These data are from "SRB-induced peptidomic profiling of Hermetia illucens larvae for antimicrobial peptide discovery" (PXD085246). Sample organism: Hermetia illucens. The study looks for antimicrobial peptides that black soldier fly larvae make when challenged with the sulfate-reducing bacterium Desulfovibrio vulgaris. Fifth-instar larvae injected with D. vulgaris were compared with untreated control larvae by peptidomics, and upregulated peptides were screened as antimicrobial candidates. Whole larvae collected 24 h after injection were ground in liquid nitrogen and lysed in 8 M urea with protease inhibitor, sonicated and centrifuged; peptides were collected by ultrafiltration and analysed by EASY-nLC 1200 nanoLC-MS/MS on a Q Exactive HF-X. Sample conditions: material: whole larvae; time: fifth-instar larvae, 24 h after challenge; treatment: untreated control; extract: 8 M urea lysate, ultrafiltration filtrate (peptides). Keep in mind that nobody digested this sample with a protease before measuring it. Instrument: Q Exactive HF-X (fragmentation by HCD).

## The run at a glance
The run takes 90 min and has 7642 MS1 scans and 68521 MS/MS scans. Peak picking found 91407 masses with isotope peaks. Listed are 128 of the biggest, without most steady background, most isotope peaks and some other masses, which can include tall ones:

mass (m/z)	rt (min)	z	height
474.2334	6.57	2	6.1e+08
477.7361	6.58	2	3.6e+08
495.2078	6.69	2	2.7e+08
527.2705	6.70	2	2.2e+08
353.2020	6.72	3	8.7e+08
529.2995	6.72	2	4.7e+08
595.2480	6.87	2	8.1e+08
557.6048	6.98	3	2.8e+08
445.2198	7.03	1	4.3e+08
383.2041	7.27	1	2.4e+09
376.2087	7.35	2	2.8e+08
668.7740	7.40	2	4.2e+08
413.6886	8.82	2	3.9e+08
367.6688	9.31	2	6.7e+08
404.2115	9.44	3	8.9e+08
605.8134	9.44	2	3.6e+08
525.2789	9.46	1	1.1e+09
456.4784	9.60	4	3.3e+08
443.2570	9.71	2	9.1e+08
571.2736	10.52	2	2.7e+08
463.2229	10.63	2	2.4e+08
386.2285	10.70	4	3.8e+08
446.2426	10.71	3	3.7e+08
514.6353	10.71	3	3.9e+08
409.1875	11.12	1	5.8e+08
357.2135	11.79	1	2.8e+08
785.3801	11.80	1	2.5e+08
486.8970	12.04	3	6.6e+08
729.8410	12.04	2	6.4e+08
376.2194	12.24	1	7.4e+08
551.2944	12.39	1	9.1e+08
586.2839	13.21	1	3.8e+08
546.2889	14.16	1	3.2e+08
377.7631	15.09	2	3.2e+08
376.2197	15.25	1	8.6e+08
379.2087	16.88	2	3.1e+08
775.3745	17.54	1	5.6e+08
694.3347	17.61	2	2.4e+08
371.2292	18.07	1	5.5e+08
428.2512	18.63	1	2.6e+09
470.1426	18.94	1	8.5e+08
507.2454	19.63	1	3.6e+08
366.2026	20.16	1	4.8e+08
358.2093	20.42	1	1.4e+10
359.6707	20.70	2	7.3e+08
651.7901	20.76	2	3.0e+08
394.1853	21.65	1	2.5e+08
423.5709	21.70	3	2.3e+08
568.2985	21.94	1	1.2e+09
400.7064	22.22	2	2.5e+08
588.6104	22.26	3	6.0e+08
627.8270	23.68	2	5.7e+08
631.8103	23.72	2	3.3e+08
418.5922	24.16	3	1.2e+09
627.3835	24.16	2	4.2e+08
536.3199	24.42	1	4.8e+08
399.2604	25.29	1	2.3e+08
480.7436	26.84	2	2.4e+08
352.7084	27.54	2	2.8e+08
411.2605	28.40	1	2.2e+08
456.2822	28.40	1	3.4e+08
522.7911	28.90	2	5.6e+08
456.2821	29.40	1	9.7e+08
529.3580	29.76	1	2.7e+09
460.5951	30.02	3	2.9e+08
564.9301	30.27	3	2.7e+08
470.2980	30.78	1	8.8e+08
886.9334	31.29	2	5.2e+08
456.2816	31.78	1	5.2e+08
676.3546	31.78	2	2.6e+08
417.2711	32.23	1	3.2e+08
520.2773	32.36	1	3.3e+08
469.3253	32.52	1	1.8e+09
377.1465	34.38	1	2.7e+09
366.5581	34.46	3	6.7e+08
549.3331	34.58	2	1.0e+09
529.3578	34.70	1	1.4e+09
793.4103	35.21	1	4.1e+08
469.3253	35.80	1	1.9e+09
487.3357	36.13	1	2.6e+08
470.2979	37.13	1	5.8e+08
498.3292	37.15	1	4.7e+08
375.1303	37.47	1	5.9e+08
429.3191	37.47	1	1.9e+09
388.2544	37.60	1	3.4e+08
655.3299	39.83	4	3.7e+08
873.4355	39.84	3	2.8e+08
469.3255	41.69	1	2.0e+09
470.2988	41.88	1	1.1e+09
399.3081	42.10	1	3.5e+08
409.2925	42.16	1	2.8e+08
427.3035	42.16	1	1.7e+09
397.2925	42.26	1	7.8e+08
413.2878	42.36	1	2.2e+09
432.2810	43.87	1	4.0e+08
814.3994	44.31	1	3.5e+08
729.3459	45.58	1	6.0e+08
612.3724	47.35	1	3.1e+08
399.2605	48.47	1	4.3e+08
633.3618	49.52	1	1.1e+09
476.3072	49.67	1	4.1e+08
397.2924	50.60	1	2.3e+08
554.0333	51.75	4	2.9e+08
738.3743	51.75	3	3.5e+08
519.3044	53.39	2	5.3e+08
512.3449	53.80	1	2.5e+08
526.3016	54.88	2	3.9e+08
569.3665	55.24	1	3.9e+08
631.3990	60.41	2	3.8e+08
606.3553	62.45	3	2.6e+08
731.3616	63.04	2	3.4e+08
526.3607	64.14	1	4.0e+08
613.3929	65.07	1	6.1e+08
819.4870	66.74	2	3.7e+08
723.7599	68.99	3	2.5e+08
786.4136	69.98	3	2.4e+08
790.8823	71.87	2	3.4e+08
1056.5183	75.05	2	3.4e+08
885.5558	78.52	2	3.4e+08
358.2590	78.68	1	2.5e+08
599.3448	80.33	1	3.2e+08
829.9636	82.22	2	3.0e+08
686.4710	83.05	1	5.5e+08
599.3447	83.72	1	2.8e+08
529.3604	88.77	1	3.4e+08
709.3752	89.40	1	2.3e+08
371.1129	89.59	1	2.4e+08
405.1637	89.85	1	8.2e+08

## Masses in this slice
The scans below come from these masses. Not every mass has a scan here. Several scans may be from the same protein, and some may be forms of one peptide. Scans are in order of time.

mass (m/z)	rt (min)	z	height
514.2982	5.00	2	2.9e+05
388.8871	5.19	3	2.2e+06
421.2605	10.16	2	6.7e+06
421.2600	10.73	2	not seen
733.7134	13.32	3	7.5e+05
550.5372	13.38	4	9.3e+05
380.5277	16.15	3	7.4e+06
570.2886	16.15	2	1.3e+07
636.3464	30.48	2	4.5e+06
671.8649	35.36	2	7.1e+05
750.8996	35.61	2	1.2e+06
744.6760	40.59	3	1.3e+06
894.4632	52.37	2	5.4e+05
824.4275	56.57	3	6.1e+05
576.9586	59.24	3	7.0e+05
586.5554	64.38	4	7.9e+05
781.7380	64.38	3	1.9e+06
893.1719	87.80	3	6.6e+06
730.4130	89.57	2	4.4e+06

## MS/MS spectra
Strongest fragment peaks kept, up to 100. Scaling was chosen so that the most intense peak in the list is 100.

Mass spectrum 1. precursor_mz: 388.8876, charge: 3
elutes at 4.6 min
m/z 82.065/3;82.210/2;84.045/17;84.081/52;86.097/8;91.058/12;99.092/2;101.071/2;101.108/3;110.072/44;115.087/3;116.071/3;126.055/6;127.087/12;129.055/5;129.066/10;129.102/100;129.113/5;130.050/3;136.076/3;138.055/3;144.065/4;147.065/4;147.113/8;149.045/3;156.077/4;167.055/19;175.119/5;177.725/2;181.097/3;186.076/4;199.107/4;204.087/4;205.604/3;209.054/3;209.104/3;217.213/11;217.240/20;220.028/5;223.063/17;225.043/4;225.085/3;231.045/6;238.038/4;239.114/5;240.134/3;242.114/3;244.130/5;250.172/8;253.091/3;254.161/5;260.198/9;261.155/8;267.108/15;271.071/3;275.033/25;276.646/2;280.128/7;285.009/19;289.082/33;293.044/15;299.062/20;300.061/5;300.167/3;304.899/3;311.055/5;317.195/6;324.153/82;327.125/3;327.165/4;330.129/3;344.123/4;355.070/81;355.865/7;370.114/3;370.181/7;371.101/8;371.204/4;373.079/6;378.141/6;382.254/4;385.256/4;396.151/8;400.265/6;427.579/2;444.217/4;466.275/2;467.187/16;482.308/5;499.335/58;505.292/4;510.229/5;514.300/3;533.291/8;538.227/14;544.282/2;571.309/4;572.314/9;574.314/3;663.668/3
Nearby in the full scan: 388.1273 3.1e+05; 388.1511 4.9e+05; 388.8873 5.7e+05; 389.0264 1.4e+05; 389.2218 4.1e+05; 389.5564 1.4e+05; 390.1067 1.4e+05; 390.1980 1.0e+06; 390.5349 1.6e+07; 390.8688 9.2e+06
Sequence: HEEAAKPRKV, probability 98%
Assignments: {"84.045": "E-H2O immonium", "84.081": "K-NH3 immonium", "101.108": "K immonium", "110.072": "H immonium", "129.113": "R immonium", "239.114": "a(2)", "250.172": "y(4)^2", "267.108": "b(2)", "378.141": "b(3)-H2O", "385.256": "y(7)^2", "396.151": "b(3)", "467.187": "b(4)", "482.308": "y(4)-NH3", "499.335": "y(4)", "505.292": "y(9)-H2O^2", "510.229": "a(5)", "514.300": "y(9)^2", "538.227": "b(5)"}

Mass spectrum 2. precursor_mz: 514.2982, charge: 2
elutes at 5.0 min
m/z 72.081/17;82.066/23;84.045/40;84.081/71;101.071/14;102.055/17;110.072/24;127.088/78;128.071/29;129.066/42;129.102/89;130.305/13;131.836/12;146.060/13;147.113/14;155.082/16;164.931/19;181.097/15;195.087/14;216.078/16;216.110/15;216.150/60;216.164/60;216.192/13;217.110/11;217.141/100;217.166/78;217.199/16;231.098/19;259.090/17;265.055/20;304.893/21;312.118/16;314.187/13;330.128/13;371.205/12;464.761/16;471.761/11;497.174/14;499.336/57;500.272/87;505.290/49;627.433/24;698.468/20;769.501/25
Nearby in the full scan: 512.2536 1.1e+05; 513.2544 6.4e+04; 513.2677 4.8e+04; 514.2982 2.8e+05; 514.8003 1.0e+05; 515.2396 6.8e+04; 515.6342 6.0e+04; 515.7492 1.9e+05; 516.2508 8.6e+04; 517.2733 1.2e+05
Relative to scan 1, the neutral mass is about 137.06 Da lighter. Shared peaks include that scan's y(4). Shifted by that mass: that scan's b(3) to 259.090 (b(2) here), b(4) to 330.128 (b(3) here).
Sequence: EEAAKPRKV, probability 85%
Assignments: {"72.081": "V immonium", "84.045": "E-H2O immonium", "84.081": "K-NH3 immonium", "102.055": "a(1)", "231.098": "a(2)", "259.090": "b(2)", "312.118": "b(3)-H2O", "330.128": "b(3)", "499.336": "y(4)", "505.290": "prec-H2O^2", "627.433": "y(5)", "698.468": "y(6)", "769.501": "y(7)"}

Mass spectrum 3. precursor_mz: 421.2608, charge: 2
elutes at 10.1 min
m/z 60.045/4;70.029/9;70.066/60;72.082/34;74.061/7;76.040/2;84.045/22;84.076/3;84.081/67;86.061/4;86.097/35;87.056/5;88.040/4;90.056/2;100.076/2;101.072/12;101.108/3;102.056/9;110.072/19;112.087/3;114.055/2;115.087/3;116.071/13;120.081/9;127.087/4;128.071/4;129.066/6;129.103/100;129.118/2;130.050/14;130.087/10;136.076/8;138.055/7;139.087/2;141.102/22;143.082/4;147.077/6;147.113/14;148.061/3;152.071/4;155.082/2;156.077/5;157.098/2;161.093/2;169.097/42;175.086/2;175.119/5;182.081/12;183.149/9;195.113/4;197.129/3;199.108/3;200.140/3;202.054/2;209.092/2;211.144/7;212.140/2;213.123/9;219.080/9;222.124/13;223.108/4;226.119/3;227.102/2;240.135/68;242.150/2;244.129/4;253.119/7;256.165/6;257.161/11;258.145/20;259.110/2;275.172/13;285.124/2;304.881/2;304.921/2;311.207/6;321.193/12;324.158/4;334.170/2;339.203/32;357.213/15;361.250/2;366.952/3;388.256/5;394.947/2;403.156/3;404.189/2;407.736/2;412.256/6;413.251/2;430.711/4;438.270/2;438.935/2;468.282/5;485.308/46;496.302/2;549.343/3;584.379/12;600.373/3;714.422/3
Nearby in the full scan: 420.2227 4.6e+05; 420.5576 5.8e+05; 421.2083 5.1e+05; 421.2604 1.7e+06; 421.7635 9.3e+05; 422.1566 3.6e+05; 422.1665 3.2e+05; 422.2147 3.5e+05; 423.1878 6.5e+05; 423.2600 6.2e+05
Sequence: EKVPLQK, probability 90%
Assignments: {"70.066": "P immonium", "72.082": "V immonium", "84.045": "E-H2O immonium", "84.081": "K-NH3 immonium", "86.097": "L/I immonium", "101.072": "Q immonium", "101.108": "K immonium", "102.056": "a(1)", "129.103": "y(1)-H2O", "130.087": "y(1)-NH3", "147.113": "y(1)", "240.135": "b(2)-H2O", "257.161": "y(2)-H2O", "258.145": "b(2)", "275.172": "y(2)", "339.203": "b(3)-H2O", "357.213": "b(3)", "388.256": "y(3)", "412.256": "prec-H2O^2", "438.270": "VPLQ internal", "468.282": "y(4)-NH3", "485.308": "y(4)", "549.343": "b(5)-H2O", "584.379": "y(5)"}

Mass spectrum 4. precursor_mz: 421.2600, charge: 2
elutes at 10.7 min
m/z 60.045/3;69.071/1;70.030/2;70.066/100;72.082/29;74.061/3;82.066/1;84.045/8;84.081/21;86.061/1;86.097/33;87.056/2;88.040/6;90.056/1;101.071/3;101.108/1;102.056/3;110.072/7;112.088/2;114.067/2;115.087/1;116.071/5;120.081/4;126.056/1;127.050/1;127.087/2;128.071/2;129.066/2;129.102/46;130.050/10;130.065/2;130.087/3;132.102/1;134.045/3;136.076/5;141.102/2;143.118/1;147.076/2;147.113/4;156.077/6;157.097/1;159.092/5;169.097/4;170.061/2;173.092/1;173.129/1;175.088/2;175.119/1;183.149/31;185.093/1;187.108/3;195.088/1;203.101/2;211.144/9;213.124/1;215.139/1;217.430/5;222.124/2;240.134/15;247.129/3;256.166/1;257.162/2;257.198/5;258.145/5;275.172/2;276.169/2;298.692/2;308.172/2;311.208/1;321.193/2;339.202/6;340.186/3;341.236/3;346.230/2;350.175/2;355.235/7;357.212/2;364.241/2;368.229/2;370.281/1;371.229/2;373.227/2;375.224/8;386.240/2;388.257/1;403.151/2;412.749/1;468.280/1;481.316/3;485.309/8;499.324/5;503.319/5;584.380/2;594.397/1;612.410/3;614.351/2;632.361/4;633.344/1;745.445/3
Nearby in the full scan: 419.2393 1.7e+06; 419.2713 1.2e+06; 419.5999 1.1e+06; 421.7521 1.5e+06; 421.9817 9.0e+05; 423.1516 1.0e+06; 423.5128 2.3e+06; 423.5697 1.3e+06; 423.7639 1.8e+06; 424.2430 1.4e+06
Same precursor as scan 3. Shared peaks include scan 3's b(2), b(3), y(1), y(2), y(3), y(4) and y(5).
Sequence: EKVPLQK, probability 90%
Assignments: {"70.066": "P immonium", "72.082": "V immonium", "84.045": "E-H2O immonium", "84.081": "K-NH3 immonium", "86.097": "L/I immonium", "101.071": "Q immonium", "101.108": "K immonium", "102.056": "a(1)", "129.102": "y(1)-H2O", "130.087": "y(1)-NH3", "147.113": "y(1)", "183.149": "PL-CO internal", "211.144": "PL internal", "240.134": "b(2)-H2O", "257.162": "y(2)-H2O", "258.145": "b(2)", "275.172": "y(2)", "339.202": "b(3)-H2O", "340.186": "b(3)-NH3", "357.212": "b(3)", "371.229": "y(3)-NH3", "388.257": "y(3)", "412.749": "prec-NH3^2", "468.280": "y(4)-NH3", "485.309": "y(4)", "584.380": "y(5)"}

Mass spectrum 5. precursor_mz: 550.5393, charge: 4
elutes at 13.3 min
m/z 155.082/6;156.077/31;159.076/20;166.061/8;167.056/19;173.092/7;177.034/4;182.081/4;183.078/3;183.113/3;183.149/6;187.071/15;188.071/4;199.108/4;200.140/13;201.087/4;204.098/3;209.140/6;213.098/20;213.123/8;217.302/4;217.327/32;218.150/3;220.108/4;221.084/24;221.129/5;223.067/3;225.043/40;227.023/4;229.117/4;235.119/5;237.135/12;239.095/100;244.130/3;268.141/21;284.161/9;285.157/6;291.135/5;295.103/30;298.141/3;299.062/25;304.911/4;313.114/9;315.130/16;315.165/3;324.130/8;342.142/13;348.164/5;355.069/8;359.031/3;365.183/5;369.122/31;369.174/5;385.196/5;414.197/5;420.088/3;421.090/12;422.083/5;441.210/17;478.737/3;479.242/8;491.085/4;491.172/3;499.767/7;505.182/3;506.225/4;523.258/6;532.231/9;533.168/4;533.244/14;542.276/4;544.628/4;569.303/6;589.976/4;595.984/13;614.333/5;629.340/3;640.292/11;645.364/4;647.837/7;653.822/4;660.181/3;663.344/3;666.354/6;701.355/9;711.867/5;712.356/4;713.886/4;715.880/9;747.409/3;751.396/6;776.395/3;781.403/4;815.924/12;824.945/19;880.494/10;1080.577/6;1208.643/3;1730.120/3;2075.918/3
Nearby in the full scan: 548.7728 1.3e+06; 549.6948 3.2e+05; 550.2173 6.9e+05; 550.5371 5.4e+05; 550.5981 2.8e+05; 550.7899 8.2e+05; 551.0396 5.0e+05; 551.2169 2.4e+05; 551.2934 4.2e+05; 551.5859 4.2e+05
Sequence: DAQVHPKQRAALDAEKVEGH, probability 99%
Assignments: {"156.077": "y(1)", "159.076": "a(2)", "187.071": "b(2)", "213.098": "y(2)", "285.157": "y(5)^2", "315.130": "b(3)", "324.130": "y(3)-H2O", "342.142": "y(3)", "385.196": "y(7)^2", "414.197": "b(4)", "441.210": "y(4)", "533.244": "b(5)-H2O", "569.303": "y(5)", "595.984": "y(16)^3", "715.880": "b(13)^2", "751.396": "b(14)^2", "776.395": "b(7)", "815.924": "b(15)^2", "824.945": "y(15)^2"}

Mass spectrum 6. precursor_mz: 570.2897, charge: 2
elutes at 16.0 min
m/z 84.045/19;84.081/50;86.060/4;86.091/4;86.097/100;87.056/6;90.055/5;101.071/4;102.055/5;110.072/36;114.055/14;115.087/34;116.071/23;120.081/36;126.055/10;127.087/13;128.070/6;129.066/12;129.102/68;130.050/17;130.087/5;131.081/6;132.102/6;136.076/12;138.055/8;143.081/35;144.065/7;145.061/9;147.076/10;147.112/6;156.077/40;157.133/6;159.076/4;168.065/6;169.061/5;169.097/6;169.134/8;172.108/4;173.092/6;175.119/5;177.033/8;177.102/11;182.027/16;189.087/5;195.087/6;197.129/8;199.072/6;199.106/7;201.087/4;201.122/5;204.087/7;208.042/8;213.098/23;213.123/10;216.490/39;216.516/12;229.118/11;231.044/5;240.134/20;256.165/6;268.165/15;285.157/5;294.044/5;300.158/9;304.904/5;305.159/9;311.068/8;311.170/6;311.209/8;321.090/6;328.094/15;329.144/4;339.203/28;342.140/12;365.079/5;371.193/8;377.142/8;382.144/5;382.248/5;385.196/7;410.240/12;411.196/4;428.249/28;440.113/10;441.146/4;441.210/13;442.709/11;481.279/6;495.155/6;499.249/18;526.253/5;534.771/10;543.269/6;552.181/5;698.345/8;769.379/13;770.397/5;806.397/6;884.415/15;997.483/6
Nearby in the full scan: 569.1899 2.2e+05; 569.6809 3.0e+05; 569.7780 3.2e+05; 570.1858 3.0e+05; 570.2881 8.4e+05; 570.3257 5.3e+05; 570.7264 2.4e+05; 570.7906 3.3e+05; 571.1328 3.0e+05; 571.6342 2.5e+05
Against scan 5, this peptide measures about 1059.56 Da lighter. The peaks in common include that scan's y(1), y(2), y(3), y(4), y(5)^2 and y(7)^2.
Sequence: AALDAEKVEGH, probability 99%
Assignments: {"84.045": "E-H2O immonium", "84.081": "K-NH3 immonium", "86.097": "L/I immonium", "102.055": "E immonium", "110.072": "H immonium", "115.087": "a(2)", "143.081": "b(2)", "156.077": "y(1)", "195.087": "y(2)-H2O", "213.098": "y(2)", "256.165": "b(3)", "285.157": "y(5)^2", "300.158": "ALD internal", "342.140": "y(3)", "371.193": "b(4)", "385.196": "y(7)^2", "428.249": "AEKV internal", "441.210": "y(4)", "442.709": "y(8)^2", "499.249": "y(9)^2", "526.253": "y(10)-NH3^2", "534.771": "y(10)^2", "698.345": "y(6)", "769.379": "y(7)", "884.415": "y(8)", "997.483": "y(9)"}

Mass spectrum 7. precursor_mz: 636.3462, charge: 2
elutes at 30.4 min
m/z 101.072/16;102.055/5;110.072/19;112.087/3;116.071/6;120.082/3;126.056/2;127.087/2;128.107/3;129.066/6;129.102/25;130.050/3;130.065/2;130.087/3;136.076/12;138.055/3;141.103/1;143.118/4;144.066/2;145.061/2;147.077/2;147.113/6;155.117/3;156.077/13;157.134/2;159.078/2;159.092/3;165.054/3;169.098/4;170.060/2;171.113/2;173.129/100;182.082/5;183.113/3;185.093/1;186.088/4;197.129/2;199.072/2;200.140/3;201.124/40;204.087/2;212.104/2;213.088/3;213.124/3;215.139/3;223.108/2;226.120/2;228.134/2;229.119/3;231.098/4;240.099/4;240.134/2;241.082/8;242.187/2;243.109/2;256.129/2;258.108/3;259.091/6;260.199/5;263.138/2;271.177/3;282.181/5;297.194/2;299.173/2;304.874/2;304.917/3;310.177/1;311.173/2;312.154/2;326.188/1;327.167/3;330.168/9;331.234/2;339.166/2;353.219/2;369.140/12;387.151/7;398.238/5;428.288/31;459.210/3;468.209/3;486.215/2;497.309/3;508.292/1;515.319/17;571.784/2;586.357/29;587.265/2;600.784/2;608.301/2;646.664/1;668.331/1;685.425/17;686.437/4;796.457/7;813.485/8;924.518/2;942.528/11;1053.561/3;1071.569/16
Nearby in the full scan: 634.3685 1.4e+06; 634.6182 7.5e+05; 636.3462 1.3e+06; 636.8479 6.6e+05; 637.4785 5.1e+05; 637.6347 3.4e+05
Sequence: TVEEQVASPALK, probability 99%
Assignments: {"101.072": "Q immonium", "102.055": "E immonium", "129.102": "y(1)-H2O", "130.087": "y(1)-NH3", "141.103": "PA-CO internal", "143.118": "VA-CO internal", "147.113": "y(1)", "159.078": "AS internal", "169.098": "PA internal", "171.113": "VA internal", "173.129": "a(2)", "183.113": "b(2)-H2O", "185.093": "SP internal", "200.140": "QV-CO internal", "201.124": "b(2)", "228.134": "QV internal", "229.119": "VE internal", "231.098": "EE-CO internal", "240.099": "EQ-H2O internal", "241.082": "EE-H2O internal", "242.187": "y(2)-H2O", "256.129": "ASP internal", "258.108": "EQ internal", "259.091": "EE internal", "260.199": "y(2)", "282.181": "PAL internal", "299.173": "QVA internal", "312.154": "b(3)-H2O", "327.167": "ASPA internal", "330.168": "b(3)", "331.234": "y(3)", "369.140": "EEQ-H2O internal", "387.151": "EEQ internal", "398.238": "y(8)-H2O^2", "428.288": "y(4)", "459.210": "b(4)", "497.309": "y(5)-H2O", "515.319": "y(5)", "586.357": "y(6)", "587.265": "b(5)", "668.331": "b(6)-H2O", "685.425": "y(7)", "796.457": "y(8)-NH3", "813.485": "y(8)", "924.518": "y(9)-H2O", "942.528": "y(9)", "1053.561": "y(10)-H2O", "1071.569": "y(10)"}

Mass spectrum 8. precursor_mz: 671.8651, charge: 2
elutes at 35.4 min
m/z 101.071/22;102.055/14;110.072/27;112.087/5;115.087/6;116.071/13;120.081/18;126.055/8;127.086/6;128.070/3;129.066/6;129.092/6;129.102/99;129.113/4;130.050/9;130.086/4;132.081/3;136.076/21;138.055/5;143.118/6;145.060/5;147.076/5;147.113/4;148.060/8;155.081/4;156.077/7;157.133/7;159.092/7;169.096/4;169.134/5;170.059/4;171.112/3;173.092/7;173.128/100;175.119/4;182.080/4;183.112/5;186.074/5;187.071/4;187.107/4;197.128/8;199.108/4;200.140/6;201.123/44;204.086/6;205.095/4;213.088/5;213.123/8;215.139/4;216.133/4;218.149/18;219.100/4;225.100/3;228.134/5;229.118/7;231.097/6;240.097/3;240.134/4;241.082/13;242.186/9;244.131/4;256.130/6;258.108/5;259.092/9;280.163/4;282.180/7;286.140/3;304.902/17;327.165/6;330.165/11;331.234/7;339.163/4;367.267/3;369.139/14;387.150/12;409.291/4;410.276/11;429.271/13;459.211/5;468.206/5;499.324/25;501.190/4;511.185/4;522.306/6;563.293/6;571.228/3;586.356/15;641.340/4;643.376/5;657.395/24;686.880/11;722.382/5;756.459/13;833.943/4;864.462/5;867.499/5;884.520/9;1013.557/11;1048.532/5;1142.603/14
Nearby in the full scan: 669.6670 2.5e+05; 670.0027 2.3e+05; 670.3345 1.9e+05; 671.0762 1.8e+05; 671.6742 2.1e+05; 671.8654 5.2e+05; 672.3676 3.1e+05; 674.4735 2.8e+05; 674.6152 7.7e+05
Compared with scan 7, the neutral mass is about 71.04 Da heavier. Recurring here: that scan's b(2), b(3) and b(4). Moved by the same mass: that scan's y(1) to 218.149 (y(2) here), y(2) to 331.234 (y(3) here), y(4) to 499.324 (y(5) here), y(5) to 586.356 (y(6) here), y(6) to 657.395 (y(7) here).
Sequence: TVEEQVASPALKA, probability 99%
Assignments: {"101.071": "Q immonium", "102.055": "E immonium", "173.128": "a(2)", "183.112": "b(2)-H2O", "200.140": "y(2)-H2O", "201.123": "b(2)", "218.149": "y(2)", "256.130": "ASP internal", "282.180": "PAL internal", "327.165": "ASPA internal", "330.165": "b(3)", "331.234": "y(3)", "369.139": "EEQ-H2O internal", "387.150": "EEQ internal", "410.276": "PALK internal", "459.211": "b(4)", "499.324": "y(5)", "563.293": "y(11)-NH3^2", "586.356": "y(6)", "657.395": "y(7)", "756.459": "y(8)", "867.499": "y(9)-NH3", "884.520": "y(9)", "1013.557": "y(10)", "1142.603": "y(11)"}

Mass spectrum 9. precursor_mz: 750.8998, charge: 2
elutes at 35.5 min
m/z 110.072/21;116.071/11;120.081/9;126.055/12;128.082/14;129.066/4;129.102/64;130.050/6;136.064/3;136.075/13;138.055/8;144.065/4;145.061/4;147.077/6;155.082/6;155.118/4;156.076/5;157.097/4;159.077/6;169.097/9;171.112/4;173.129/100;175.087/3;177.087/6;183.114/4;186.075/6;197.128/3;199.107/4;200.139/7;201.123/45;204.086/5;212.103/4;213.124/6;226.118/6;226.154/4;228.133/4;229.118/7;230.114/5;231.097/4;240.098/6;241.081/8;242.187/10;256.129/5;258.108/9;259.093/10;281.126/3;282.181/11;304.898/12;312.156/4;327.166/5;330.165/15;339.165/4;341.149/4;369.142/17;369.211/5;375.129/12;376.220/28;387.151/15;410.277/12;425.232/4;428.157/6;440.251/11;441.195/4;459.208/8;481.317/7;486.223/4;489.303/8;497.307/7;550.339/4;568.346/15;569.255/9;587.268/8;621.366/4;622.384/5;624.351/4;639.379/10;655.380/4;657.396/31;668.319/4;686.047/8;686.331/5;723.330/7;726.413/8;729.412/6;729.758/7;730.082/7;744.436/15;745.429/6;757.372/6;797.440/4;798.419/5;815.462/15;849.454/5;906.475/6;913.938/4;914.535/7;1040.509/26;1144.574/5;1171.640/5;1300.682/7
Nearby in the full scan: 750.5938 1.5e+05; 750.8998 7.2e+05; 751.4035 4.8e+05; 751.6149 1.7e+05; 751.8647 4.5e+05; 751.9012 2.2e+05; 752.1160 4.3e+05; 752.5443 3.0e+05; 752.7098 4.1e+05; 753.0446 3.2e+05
Against scan 8, the neutral mass is about 158.07 Da heavier. Shared peaks include that scan's b(2), b(3) and b(4). Shifted by that mass: that scan's y(2) to 376.220 (y(4) here), y(3) to 489.303 (y(5) here), y(5) to 657.396 (y(7) here), y(6) to 744.436 (y(8) here), y(7) to 815.462 (y(9) here).
Sequence: TVEEQVASPALKASA, probability 99%
Assignments: {"159.077": "y(2)-H2O", "173.129": "a(2)", "177.087": "y(2)", "183.114": "b(2)-H2O", "201.123": "b(2)", "230.114": "y(3)-H2O", "256.129": "ASP internal", "282.181": "PAL internal", "312.156": "b(3)-H2O", "327.166": "ASPA internal", "330.165": "b(3)", "369.142": "EEQ-H2O internal", "376.220": "y(4)", "387.151": "EEQ internal", "410.277": "PALK internal", "441.195": "b(4)-H2O", "459.208": "b(4)", "481.317": "PALKA internal", "486.223": "VEEQ internal", "489.303": "y(5)", "568.346": "PALKAS internal", "569.255": "b(5)-H2O", "587.268": "b(5)", "639.379": "y(7)-H2O", "657.396": "y(7)", "668.319": "b(6)-H2O", "686.331": "b(6)", "726.413": "y(8)-H2O", "744.436": "y(8)", "757.372": "b(7)", "797.440": "y(9)-H2O", "815.462": "y(9)", "914.535": "y(10)", "1171.640": "y(12)", "1300.682": "y(13)"}

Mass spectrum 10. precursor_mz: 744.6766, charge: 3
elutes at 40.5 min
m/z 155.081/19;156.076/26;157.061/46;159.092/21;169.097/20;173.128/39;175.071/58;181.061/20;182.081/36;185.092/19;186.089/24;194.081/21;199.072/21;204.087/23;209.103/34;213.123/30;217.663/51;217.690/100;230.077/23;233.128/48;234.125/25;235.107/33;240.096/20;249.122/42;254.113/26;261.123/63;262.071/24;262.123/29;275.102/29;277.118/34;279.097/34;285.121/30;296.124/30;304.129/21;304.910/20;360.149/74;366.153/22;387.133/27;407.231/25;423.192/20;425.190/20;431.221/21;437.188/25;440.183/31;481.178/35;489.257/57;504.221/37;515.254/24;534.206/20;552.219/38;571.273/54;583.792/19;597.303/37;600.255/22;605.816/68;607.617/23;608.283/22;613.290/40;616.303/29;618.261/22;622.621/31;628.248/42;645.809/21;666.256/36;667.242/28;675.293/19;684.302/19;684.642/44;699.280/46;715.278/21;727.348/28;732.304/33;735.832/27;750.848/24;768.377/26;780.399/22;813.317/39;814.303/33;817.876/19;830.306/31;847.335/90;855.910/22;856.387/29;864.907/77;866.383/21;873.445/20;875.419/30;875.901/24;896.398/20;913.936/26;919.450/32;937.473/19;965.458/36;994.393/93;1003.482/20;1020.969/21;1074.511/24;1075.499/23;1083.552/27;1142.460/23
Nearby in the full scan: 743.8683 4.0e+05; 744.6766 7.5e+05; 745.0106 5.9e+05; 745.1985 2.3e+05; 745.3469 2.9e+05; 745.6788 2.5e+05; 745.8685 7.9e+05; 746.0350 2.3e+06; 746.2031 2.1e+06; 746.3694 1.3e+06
Sequence: SSQGVKKFDNFFDNNHANY, probability 99%
Assignments: {"157.061": "b(2)-H2O", "175.071": "b(2)", "182.081": "y(1)", "279.097": "y(2)-NH3", "285.121": "b(3)-H2O", "296.124": "y(2)", "360.149": "b(4)", "366.153": "NNH internal", "437.188": "NNHA internal", "481.178": "DNNH internal", "489.257": "b(9)^2", "504.221": "y(4)", "618.261": "y(5)", "628.248": "y(10)^2", "715.278": "y(6)-NH3", "732.304": "y(6)", "750.848": "b(13)^2", "830.306": "y(7)-NH3", "847.335": "y(7)", "855.910": "b(15)-H2O^2", "856.387": "b(15)-NH3^2", "864.907": "b(15)^2", "965.458": "y(16)^2", "994.393": "y(8)", "1020.969": "y(17)-NH3^2", "1074.511": "b(10)-NH3"}

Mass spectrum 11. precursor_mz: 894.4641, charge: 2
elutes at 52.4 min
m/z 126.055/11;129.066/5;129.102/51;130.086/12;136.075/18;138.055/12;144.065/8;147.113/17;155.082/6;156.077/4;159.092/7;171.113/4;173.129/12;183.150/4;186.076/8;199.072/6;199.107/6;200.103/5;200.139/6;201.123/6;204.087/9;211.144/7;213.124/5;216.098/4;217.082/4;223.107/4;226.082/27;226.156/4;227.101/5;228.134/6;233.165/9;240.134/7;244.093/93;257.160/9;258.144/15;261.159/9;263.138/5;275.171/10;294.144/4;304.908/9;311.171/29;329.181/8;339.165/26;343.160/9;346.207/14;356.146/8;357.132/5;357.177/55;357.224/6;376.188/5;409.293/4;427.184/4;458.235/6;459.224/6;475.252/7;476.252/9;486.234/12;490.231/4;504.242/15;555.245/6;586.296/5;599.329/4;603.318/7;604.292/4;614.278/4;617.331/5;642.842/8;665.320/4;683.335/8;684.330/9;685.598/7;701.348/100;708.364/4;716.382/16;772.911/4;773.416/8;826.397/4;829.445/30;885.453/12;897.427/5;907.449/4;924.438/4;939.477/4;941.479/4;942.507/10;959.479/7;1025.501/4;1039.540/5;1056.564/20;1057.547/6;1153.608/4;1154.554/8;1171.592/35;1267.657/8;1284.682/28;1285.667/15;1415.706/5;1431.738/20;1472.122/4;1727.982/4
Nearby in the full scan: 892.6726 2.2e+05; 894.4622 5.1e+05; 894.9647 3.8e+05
Sequence: ENIFLDNLKPEEAQK, probability 99%
Assignments: {"129.102": "y(1)-H2O", "130.086": "y(1)-NH3", "147.113": "y(1)", "199.107": "PE-CO internal", "200.103": "AQ internal", "200.139": "NI-CO internal", "216.098": "a(2)", "226.082": "b(2)-H2O", "226.156": "KP internal", "227.101": "PE internal", "228.134": "NI internal", "233.165": "IF-CO internal", "244.093": "b(2)", "257.160": "y(2)-H2O", "258.144": "y(2)-NH3", "261.159": "IF internal", "275.171": "y(2)", "329.181": "a(3)", "339.165": "b(3)-H2O", "343.160": "LDN internal", "346.207": "y(3)", "356.146": "PEE internal", "357.177": "b(3)", "376.188": "FLD internal", "427.184": "PEEA internal", "475.252": "y(4)", "476.252": "a(4)", "486.234": "b(4)-H2O", "490.231": "FLDN internal", "504.242": "b(4)", "586.296": "y(10)^2", "599.329": "b(5)-H2O", "604.292": "y(5)", "617.331": "b(5)", "642.842": "y(11)^2", "683.335": "y(6)-H2O", "684.330": "y(6)-NH3", "701.348": "y(6)", "716.382": "y(12)^2", "772.911": "y(13)^2", "829.445": "y(7)", "885.453": "prec-H2O^2", "941.479": "b(8)-H2O", "959.479": "b(8)", "1039.540": "y(9)-NH3", "1056.564": "y(9)", "1154.554": "y(10)-NH3", "1171.592": "y(10)", "1267.657": "y(11)-NH3", "1284.682": "y(11)", "1431.738": "y(12)"}

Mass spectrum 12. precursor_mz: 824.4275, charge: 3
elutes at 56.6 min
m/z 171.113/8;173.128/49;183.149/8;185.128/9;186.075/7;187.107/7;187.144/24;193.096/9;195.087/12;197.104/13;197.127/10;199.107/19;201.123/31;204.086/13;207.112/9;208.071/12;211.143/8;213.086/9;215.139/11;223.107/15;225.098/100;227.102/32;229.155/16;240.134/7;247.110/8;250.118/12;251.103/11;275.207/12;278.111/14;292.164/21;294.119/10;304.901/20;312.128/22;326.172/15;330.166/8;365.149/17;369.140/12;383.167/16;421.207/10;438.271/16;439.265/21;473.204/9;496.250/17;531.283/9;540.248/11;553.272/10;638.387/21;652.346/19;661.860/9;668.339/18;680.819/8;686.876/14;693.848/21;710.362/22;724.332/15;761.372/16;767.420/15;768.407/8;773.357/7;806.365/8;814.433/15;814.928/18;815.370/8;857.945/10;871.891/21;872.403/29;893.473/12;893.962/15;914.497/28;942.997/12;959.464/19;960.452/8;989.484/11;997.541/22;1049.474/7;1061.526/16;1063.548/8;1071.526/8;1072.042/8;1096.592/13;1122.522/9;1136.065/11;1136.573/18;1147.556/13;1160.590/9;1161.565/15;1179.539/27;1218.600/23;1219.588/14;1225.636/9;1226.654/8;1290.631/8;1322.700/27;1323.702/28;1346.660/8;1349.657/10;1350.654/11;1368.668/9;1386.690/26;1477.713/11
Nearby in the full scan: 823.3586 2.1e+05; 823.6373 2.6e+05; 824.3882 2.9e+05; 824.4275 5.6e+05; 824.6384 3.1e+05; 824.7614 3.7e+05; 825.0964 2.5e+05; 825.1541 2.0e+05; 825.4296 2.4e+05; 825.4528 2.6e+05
Relative to scan 9, this peptide measures about 970.48 Da heavier. Recurring here: scan 9's b(2) and b(3). Moved by the same mass: scan 9's y(2) to 1147.556 (y(11) here).
Sequence: TVEEQVASPALKASADLTEARVDA, probability 90%
Assignments: {"173.128": "a(2)", "201.123": "b(2)", "330.166": "b(3)", "531.283": "y(5)", "761.372": "y(7)", "814.433": "y(16)^2", "814.928": "y(16)^2 13C", "857.945": "y(17)^2", "893.473": "y(18)^2", "942.997": "y(19)^2", "989.484": "y(9)", "1136.065": "y(22)^2", "1136.573": "y(22)^2 13C", "1147.556": "y(11)", "1218.600": "y(12)"}

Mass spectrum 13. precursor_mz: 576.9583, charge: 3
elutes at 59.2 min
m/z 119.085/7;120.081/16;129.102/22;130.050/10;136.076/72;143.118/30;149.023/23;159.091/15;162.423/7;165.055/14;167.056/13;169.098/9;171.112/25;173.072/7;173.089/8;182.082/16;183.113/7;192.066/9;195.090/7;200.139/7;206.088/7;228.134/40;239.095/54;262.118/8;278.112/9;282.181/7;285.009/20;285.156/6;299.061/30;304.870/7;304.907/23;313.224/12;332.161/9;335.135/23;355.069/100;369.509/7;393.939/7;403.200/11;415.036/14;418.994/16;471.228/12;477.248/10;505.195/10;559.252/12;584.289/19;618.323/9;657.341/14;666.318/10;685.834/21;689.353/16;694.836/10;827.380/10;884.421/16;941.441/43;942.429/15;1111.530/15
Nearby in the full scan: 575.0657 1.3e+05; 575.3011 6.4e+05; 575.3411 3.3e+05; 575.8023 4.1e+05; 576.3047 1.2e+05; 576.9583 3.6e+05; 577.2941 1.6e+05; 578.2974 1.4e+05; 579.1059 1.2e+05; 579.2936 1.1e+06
Sequence: LGGLGGYGLGGGWKGHGW, probability 99%
Assignments: {"136.076": "Y immonium", "143.118": "a(2)", "159.091": "W immonium", "171.112": "b(2)", "200.139": "a(3)", "228.134": "b(3)", "262.118": "y(2)", "278.112": "GGY internal", "285.156": "GGLG internal", "335.135": "GGYG internal", "471.228": "y(9)^2", "584.289": "y(5)", "618.323": "b(7)", "657.341": "b(8)-H2O", "666.318": "y(13)^2", "694.836": "y(14)^2", "827.380": "y(7)", "884.421": "y(8)", "941.441": "y(9)", "1111.530": "y(11)"}

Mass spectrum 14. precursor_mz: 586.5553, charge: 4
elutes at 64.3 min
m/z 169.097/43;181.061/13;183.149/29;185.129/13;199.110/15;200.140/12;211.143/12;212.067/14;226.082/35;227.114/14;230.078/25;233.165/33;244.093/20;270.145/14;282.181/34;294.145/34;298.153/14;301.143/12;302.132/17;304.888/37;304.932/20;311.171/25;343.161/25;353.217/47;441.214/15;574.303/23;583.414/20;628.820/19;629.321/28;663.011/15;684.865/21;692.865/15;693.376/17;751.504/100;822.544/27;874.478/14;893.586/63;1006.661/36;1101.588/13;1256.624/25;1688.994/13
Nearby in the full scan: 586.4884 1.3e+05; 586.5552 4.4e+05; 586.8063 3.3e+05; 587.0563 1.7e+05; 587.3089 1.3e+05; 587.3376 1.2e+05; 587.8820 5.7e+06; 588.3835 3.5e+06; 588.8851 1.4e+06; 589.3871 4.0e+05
Sequence: ENIFLDNLKPEEAQKYLAAH, probability 90%
Assignments: {"226.082": "b(2)-H2O", "227.114": "y(2)", "244.093": "b(2)", "298.153": "y(3)", "574.303": "y(5)", "628.820": "y(11)^2", "629.321": "y(11)^2 13C", "663.011": "y(17)^3", "692.865": "y(12)^2", "1256.624": "y(11)"}

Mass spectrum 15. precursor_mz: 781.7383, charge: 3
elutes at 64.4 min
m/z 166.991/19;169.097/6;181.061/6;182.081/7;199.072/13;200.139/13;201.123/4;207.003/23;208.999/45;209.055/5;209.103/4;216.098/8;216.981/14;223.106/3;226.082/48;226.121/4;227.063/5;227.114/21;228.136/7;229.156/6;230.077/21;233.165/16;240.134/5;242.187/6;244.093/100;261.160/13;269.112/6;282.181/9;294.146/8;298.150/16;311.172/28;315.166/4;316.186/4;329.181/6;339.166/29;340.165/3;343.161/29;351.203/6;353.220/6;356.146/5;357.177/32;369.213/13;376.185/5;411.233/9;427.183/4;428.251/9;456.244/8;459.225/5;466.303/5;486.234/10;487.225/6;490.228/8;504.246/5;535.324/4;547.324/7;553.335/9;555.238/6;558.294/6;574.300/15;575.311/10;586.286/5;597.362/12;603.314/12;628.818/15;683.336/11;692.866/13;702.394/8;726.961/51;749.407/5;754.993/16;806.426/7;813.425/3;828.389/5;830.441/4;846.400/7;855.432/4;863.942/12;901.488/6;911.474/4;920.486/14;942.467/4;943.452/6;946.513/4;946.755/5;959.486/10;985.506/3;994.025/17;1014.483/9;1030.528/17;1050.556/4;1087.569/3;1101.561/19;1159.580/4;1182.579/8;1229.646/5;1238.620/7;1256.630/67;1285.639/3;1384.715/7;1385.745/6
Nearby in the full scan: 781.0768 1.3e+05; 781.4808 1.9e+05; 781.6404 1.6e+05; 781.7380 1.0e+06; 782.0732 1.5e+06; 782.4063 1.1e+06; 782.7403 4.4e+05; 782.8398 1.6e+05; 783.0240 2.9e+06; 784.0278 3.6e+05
The same neutral mass as scan 14, at another charge and at about the same time. The peaks in common include scan 14's b(2), y(2), y(3), y(5), y(11), y(11)^2 and y(12)^2.
Sequence: ENIFLDNLKPEEAQKYLAAH, probability 99%
Assignments: {"200.139": "NI-CO internal", "209.103": "y(2)-H2O", "216.098": "a(2)", "226.082": "b(2)-H2O", "227.063": "b(2)-NH3", "227.114": "y(2)", "228.136": "NI internal", "230.077": "DN internal", "233.165": "IF-CO internal", "242.187": "LK internal", "244.093": "b(2)", "261.160": "IF internal", "298.150": "y(3)", "329.181": "a(3)", "339.166": "b(3)-H2O", "343.161": "LDN internal", "356.146": "PEE internal", "357.177": "b(3)", "376.185": "FLD internal", "411.233": "y(4)", "427.183": "PEEA internal", "456.244": "LDNL internal", "486.234": "b(4)-H2O", "487.225": "b(4)-NH3", "490.228": "FLDN internal", "504.246": "b(4)", "555.238": "PEEAQ internal", "574.300": "y(5)", "628.818": "y(11)^2", "683.336": "PEEAQK internal", "692.866": "y(12)^2", "702.394": "y(6)", "749.407": "y(13)^2", "806.426": "y(14)^2", "813.425": "y(7)-NH3", "828.389": "b(7)-H2O", "830.441": "y(7)", "846.400": "b(7)", "855.432": "y(15)-NH3^2", "863.942": "y(15)^2", "901.488": "y(8)", "911.474": "y(16)-H2O^2", "920.486": "y(16)^2", "942.467": "b(8)-NH3", "959.486": "b(8)", "985.506": "y(17)-NH3^2", "994.025": "y(17)^2", "1030.528": "y(9)", "1050.556": "y(18)^2", "1087.569": "b(9)", "1159.580": "y(10)", "1238.620": "y(11)-H2O", "1256.630": "y(11)", "1384.715": "y(12)"}

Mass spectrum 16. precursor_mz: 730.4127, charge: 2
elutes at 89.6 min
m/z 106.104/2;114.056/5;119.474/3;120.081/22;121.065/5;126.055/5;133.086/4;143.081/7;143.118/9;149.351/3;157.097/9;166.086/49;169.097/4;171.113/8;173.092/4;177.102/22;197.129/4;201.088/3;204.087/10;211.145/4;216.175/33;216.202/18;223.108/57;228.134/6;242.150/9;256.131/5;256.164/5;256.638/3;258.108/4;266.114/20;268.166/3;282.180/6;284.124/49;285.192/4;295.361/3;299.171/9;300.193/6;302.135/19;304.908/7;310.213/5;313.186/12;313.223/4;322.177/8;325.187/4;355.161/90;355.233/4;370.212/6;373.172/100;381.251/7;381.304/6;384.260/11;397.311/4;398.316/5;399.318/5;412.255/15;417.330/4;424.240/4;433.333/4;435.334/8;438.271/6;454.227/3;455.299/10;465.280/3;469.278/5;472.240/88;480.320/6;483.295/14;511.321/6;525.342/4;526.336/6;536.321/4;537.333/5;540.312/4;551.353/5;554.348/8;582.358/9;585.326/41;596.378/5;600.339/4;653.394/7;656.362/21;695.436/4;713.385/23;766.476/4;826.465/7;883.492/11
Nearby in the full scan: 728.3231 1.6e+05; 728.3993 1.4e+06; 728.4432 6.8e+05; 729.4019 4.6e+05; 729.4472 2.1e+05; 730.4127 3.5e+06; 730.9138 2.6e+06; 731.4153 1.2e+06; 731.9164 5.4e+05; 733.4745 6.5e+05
Sequence: (ac)-ASTAVLAGLGLAAVGF, probability 99%
Assignments: {"114.056": "b(1)", "120.081": "F immonium", "143.081": "AA internal", "143.118": "AV-CO internal", "157.097": "VG internal", "166.086": "y(1)", "171.113": "AV internal", "173.092": "a(2)", "201.088": "b(2)", "223.108": "y(2)", "228.134": "GLG internal", "242.150": "LAG internal", "256.164": "LAA internal", "284.124": "b(3)-H2O", "299.171": "AGLG internal", "302.135": "b(3)", "313.186": "GLAA internal", "322.177": "y(3)", "355.161": "b(4)-H2O", "355.233": "AVLA internal", "373.172": "b(4)", "454.227": "b(5)-H2O", "472.240": "b(5)", "585.326": "b(6)", "656.362": "b(7)", "713.385": "b(8)", "826.465": "b(9)", "883.492": "b(10)"}

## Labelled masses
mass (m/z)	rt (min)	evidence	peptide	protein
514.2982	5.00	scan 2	EEAAKPRKV	Basement membrane-specific heparan sulfate proteoglycan core protein (A0A7R8UVH4)
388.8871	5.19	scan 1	HEEAAKPRKV	Basement membrane-specific heparan sulfate proteoglycan core protein (A0A7R8UVH4)
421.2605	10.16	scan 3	EKVPLQK	-
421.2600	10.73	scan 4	EKVPLQK	-
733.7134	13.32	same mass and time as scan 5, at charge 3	DAQVHPKQRAALDAEKVEGH	Cuticle protein 6 (A0A7R8ULE0)
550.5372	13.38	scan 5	DAQVHPKQRAALDAEKVEGH	Cuticle protein 6 (A0A7R8ULE0)
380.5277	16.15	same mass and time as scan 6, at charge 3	AALDAEKVEGH	Cuticle protein 6 (A0A7R8ULE0)
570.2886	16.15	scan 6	AALDAEKVEGH	Cuticle protein 6 (A0A7R8ULE0)
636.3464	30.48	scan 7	TVEEQVASPALK	Cuticle protein 6 (A0A7R8ULE0)
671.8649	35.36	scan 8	TVEEQVASPALKA	Cuticle protein 6 (A0A7R8ULE0)
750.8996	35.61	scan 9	TVEEQVASPALKASA	Cuticle protein 6 (A0A7R8ULE0)
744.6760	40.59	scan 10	SSQGVKKFDNFFDNNHANY	Cuticle protein 6 (A0A7R8ULE0)
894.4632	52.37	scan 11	ENIFLDNLKPEEAQK	Cuticle protein 6 (A0A7R8ULE0)
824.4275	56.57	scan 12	TVEEQVASPALKASADLTEARVDA	Cuticle protein 6 (A0A7R8ULE0)
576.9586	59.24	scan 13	LGGLGGYGLGGGWKGHGW	Uncharacterized protein (A0A7R8YZU6)
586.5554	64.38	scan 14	ENIFLDNLKPEEAQKYLAAH	Cuticle protein 6 (A0A7R8ULE0)
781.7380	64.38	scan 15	ENIFLDNLKPEEAQKYLAAH	Cuticle protein 6 (A0A7R8ULE0)
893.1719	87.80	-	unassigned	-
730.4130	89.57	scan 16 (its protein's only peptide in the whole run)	(ac)-ASTAVLAGLGLAAVGF	J domain-containing protein (A0A7R8UDU9) (rests on one peptide)

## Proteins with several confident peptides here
- Scans 1 and 2: 2 peptides of Basement membrane-specific heparan sulfate proteoglycan core protein (HERILL_LOCUS9420, A0A7R8UVH4). These scans cover residues 144-153 of its 736 residues.
- Scans 5, 6, 7, 8, 9, 10, 11, 12, 14 and 15: 9 peptides of Cuticle protein 6 (HERILL_LOCUS6001, A0A7R8ULE0). These scans cover residues 19-38, 325-343, 346-369 and 372-391 of its 391 residues.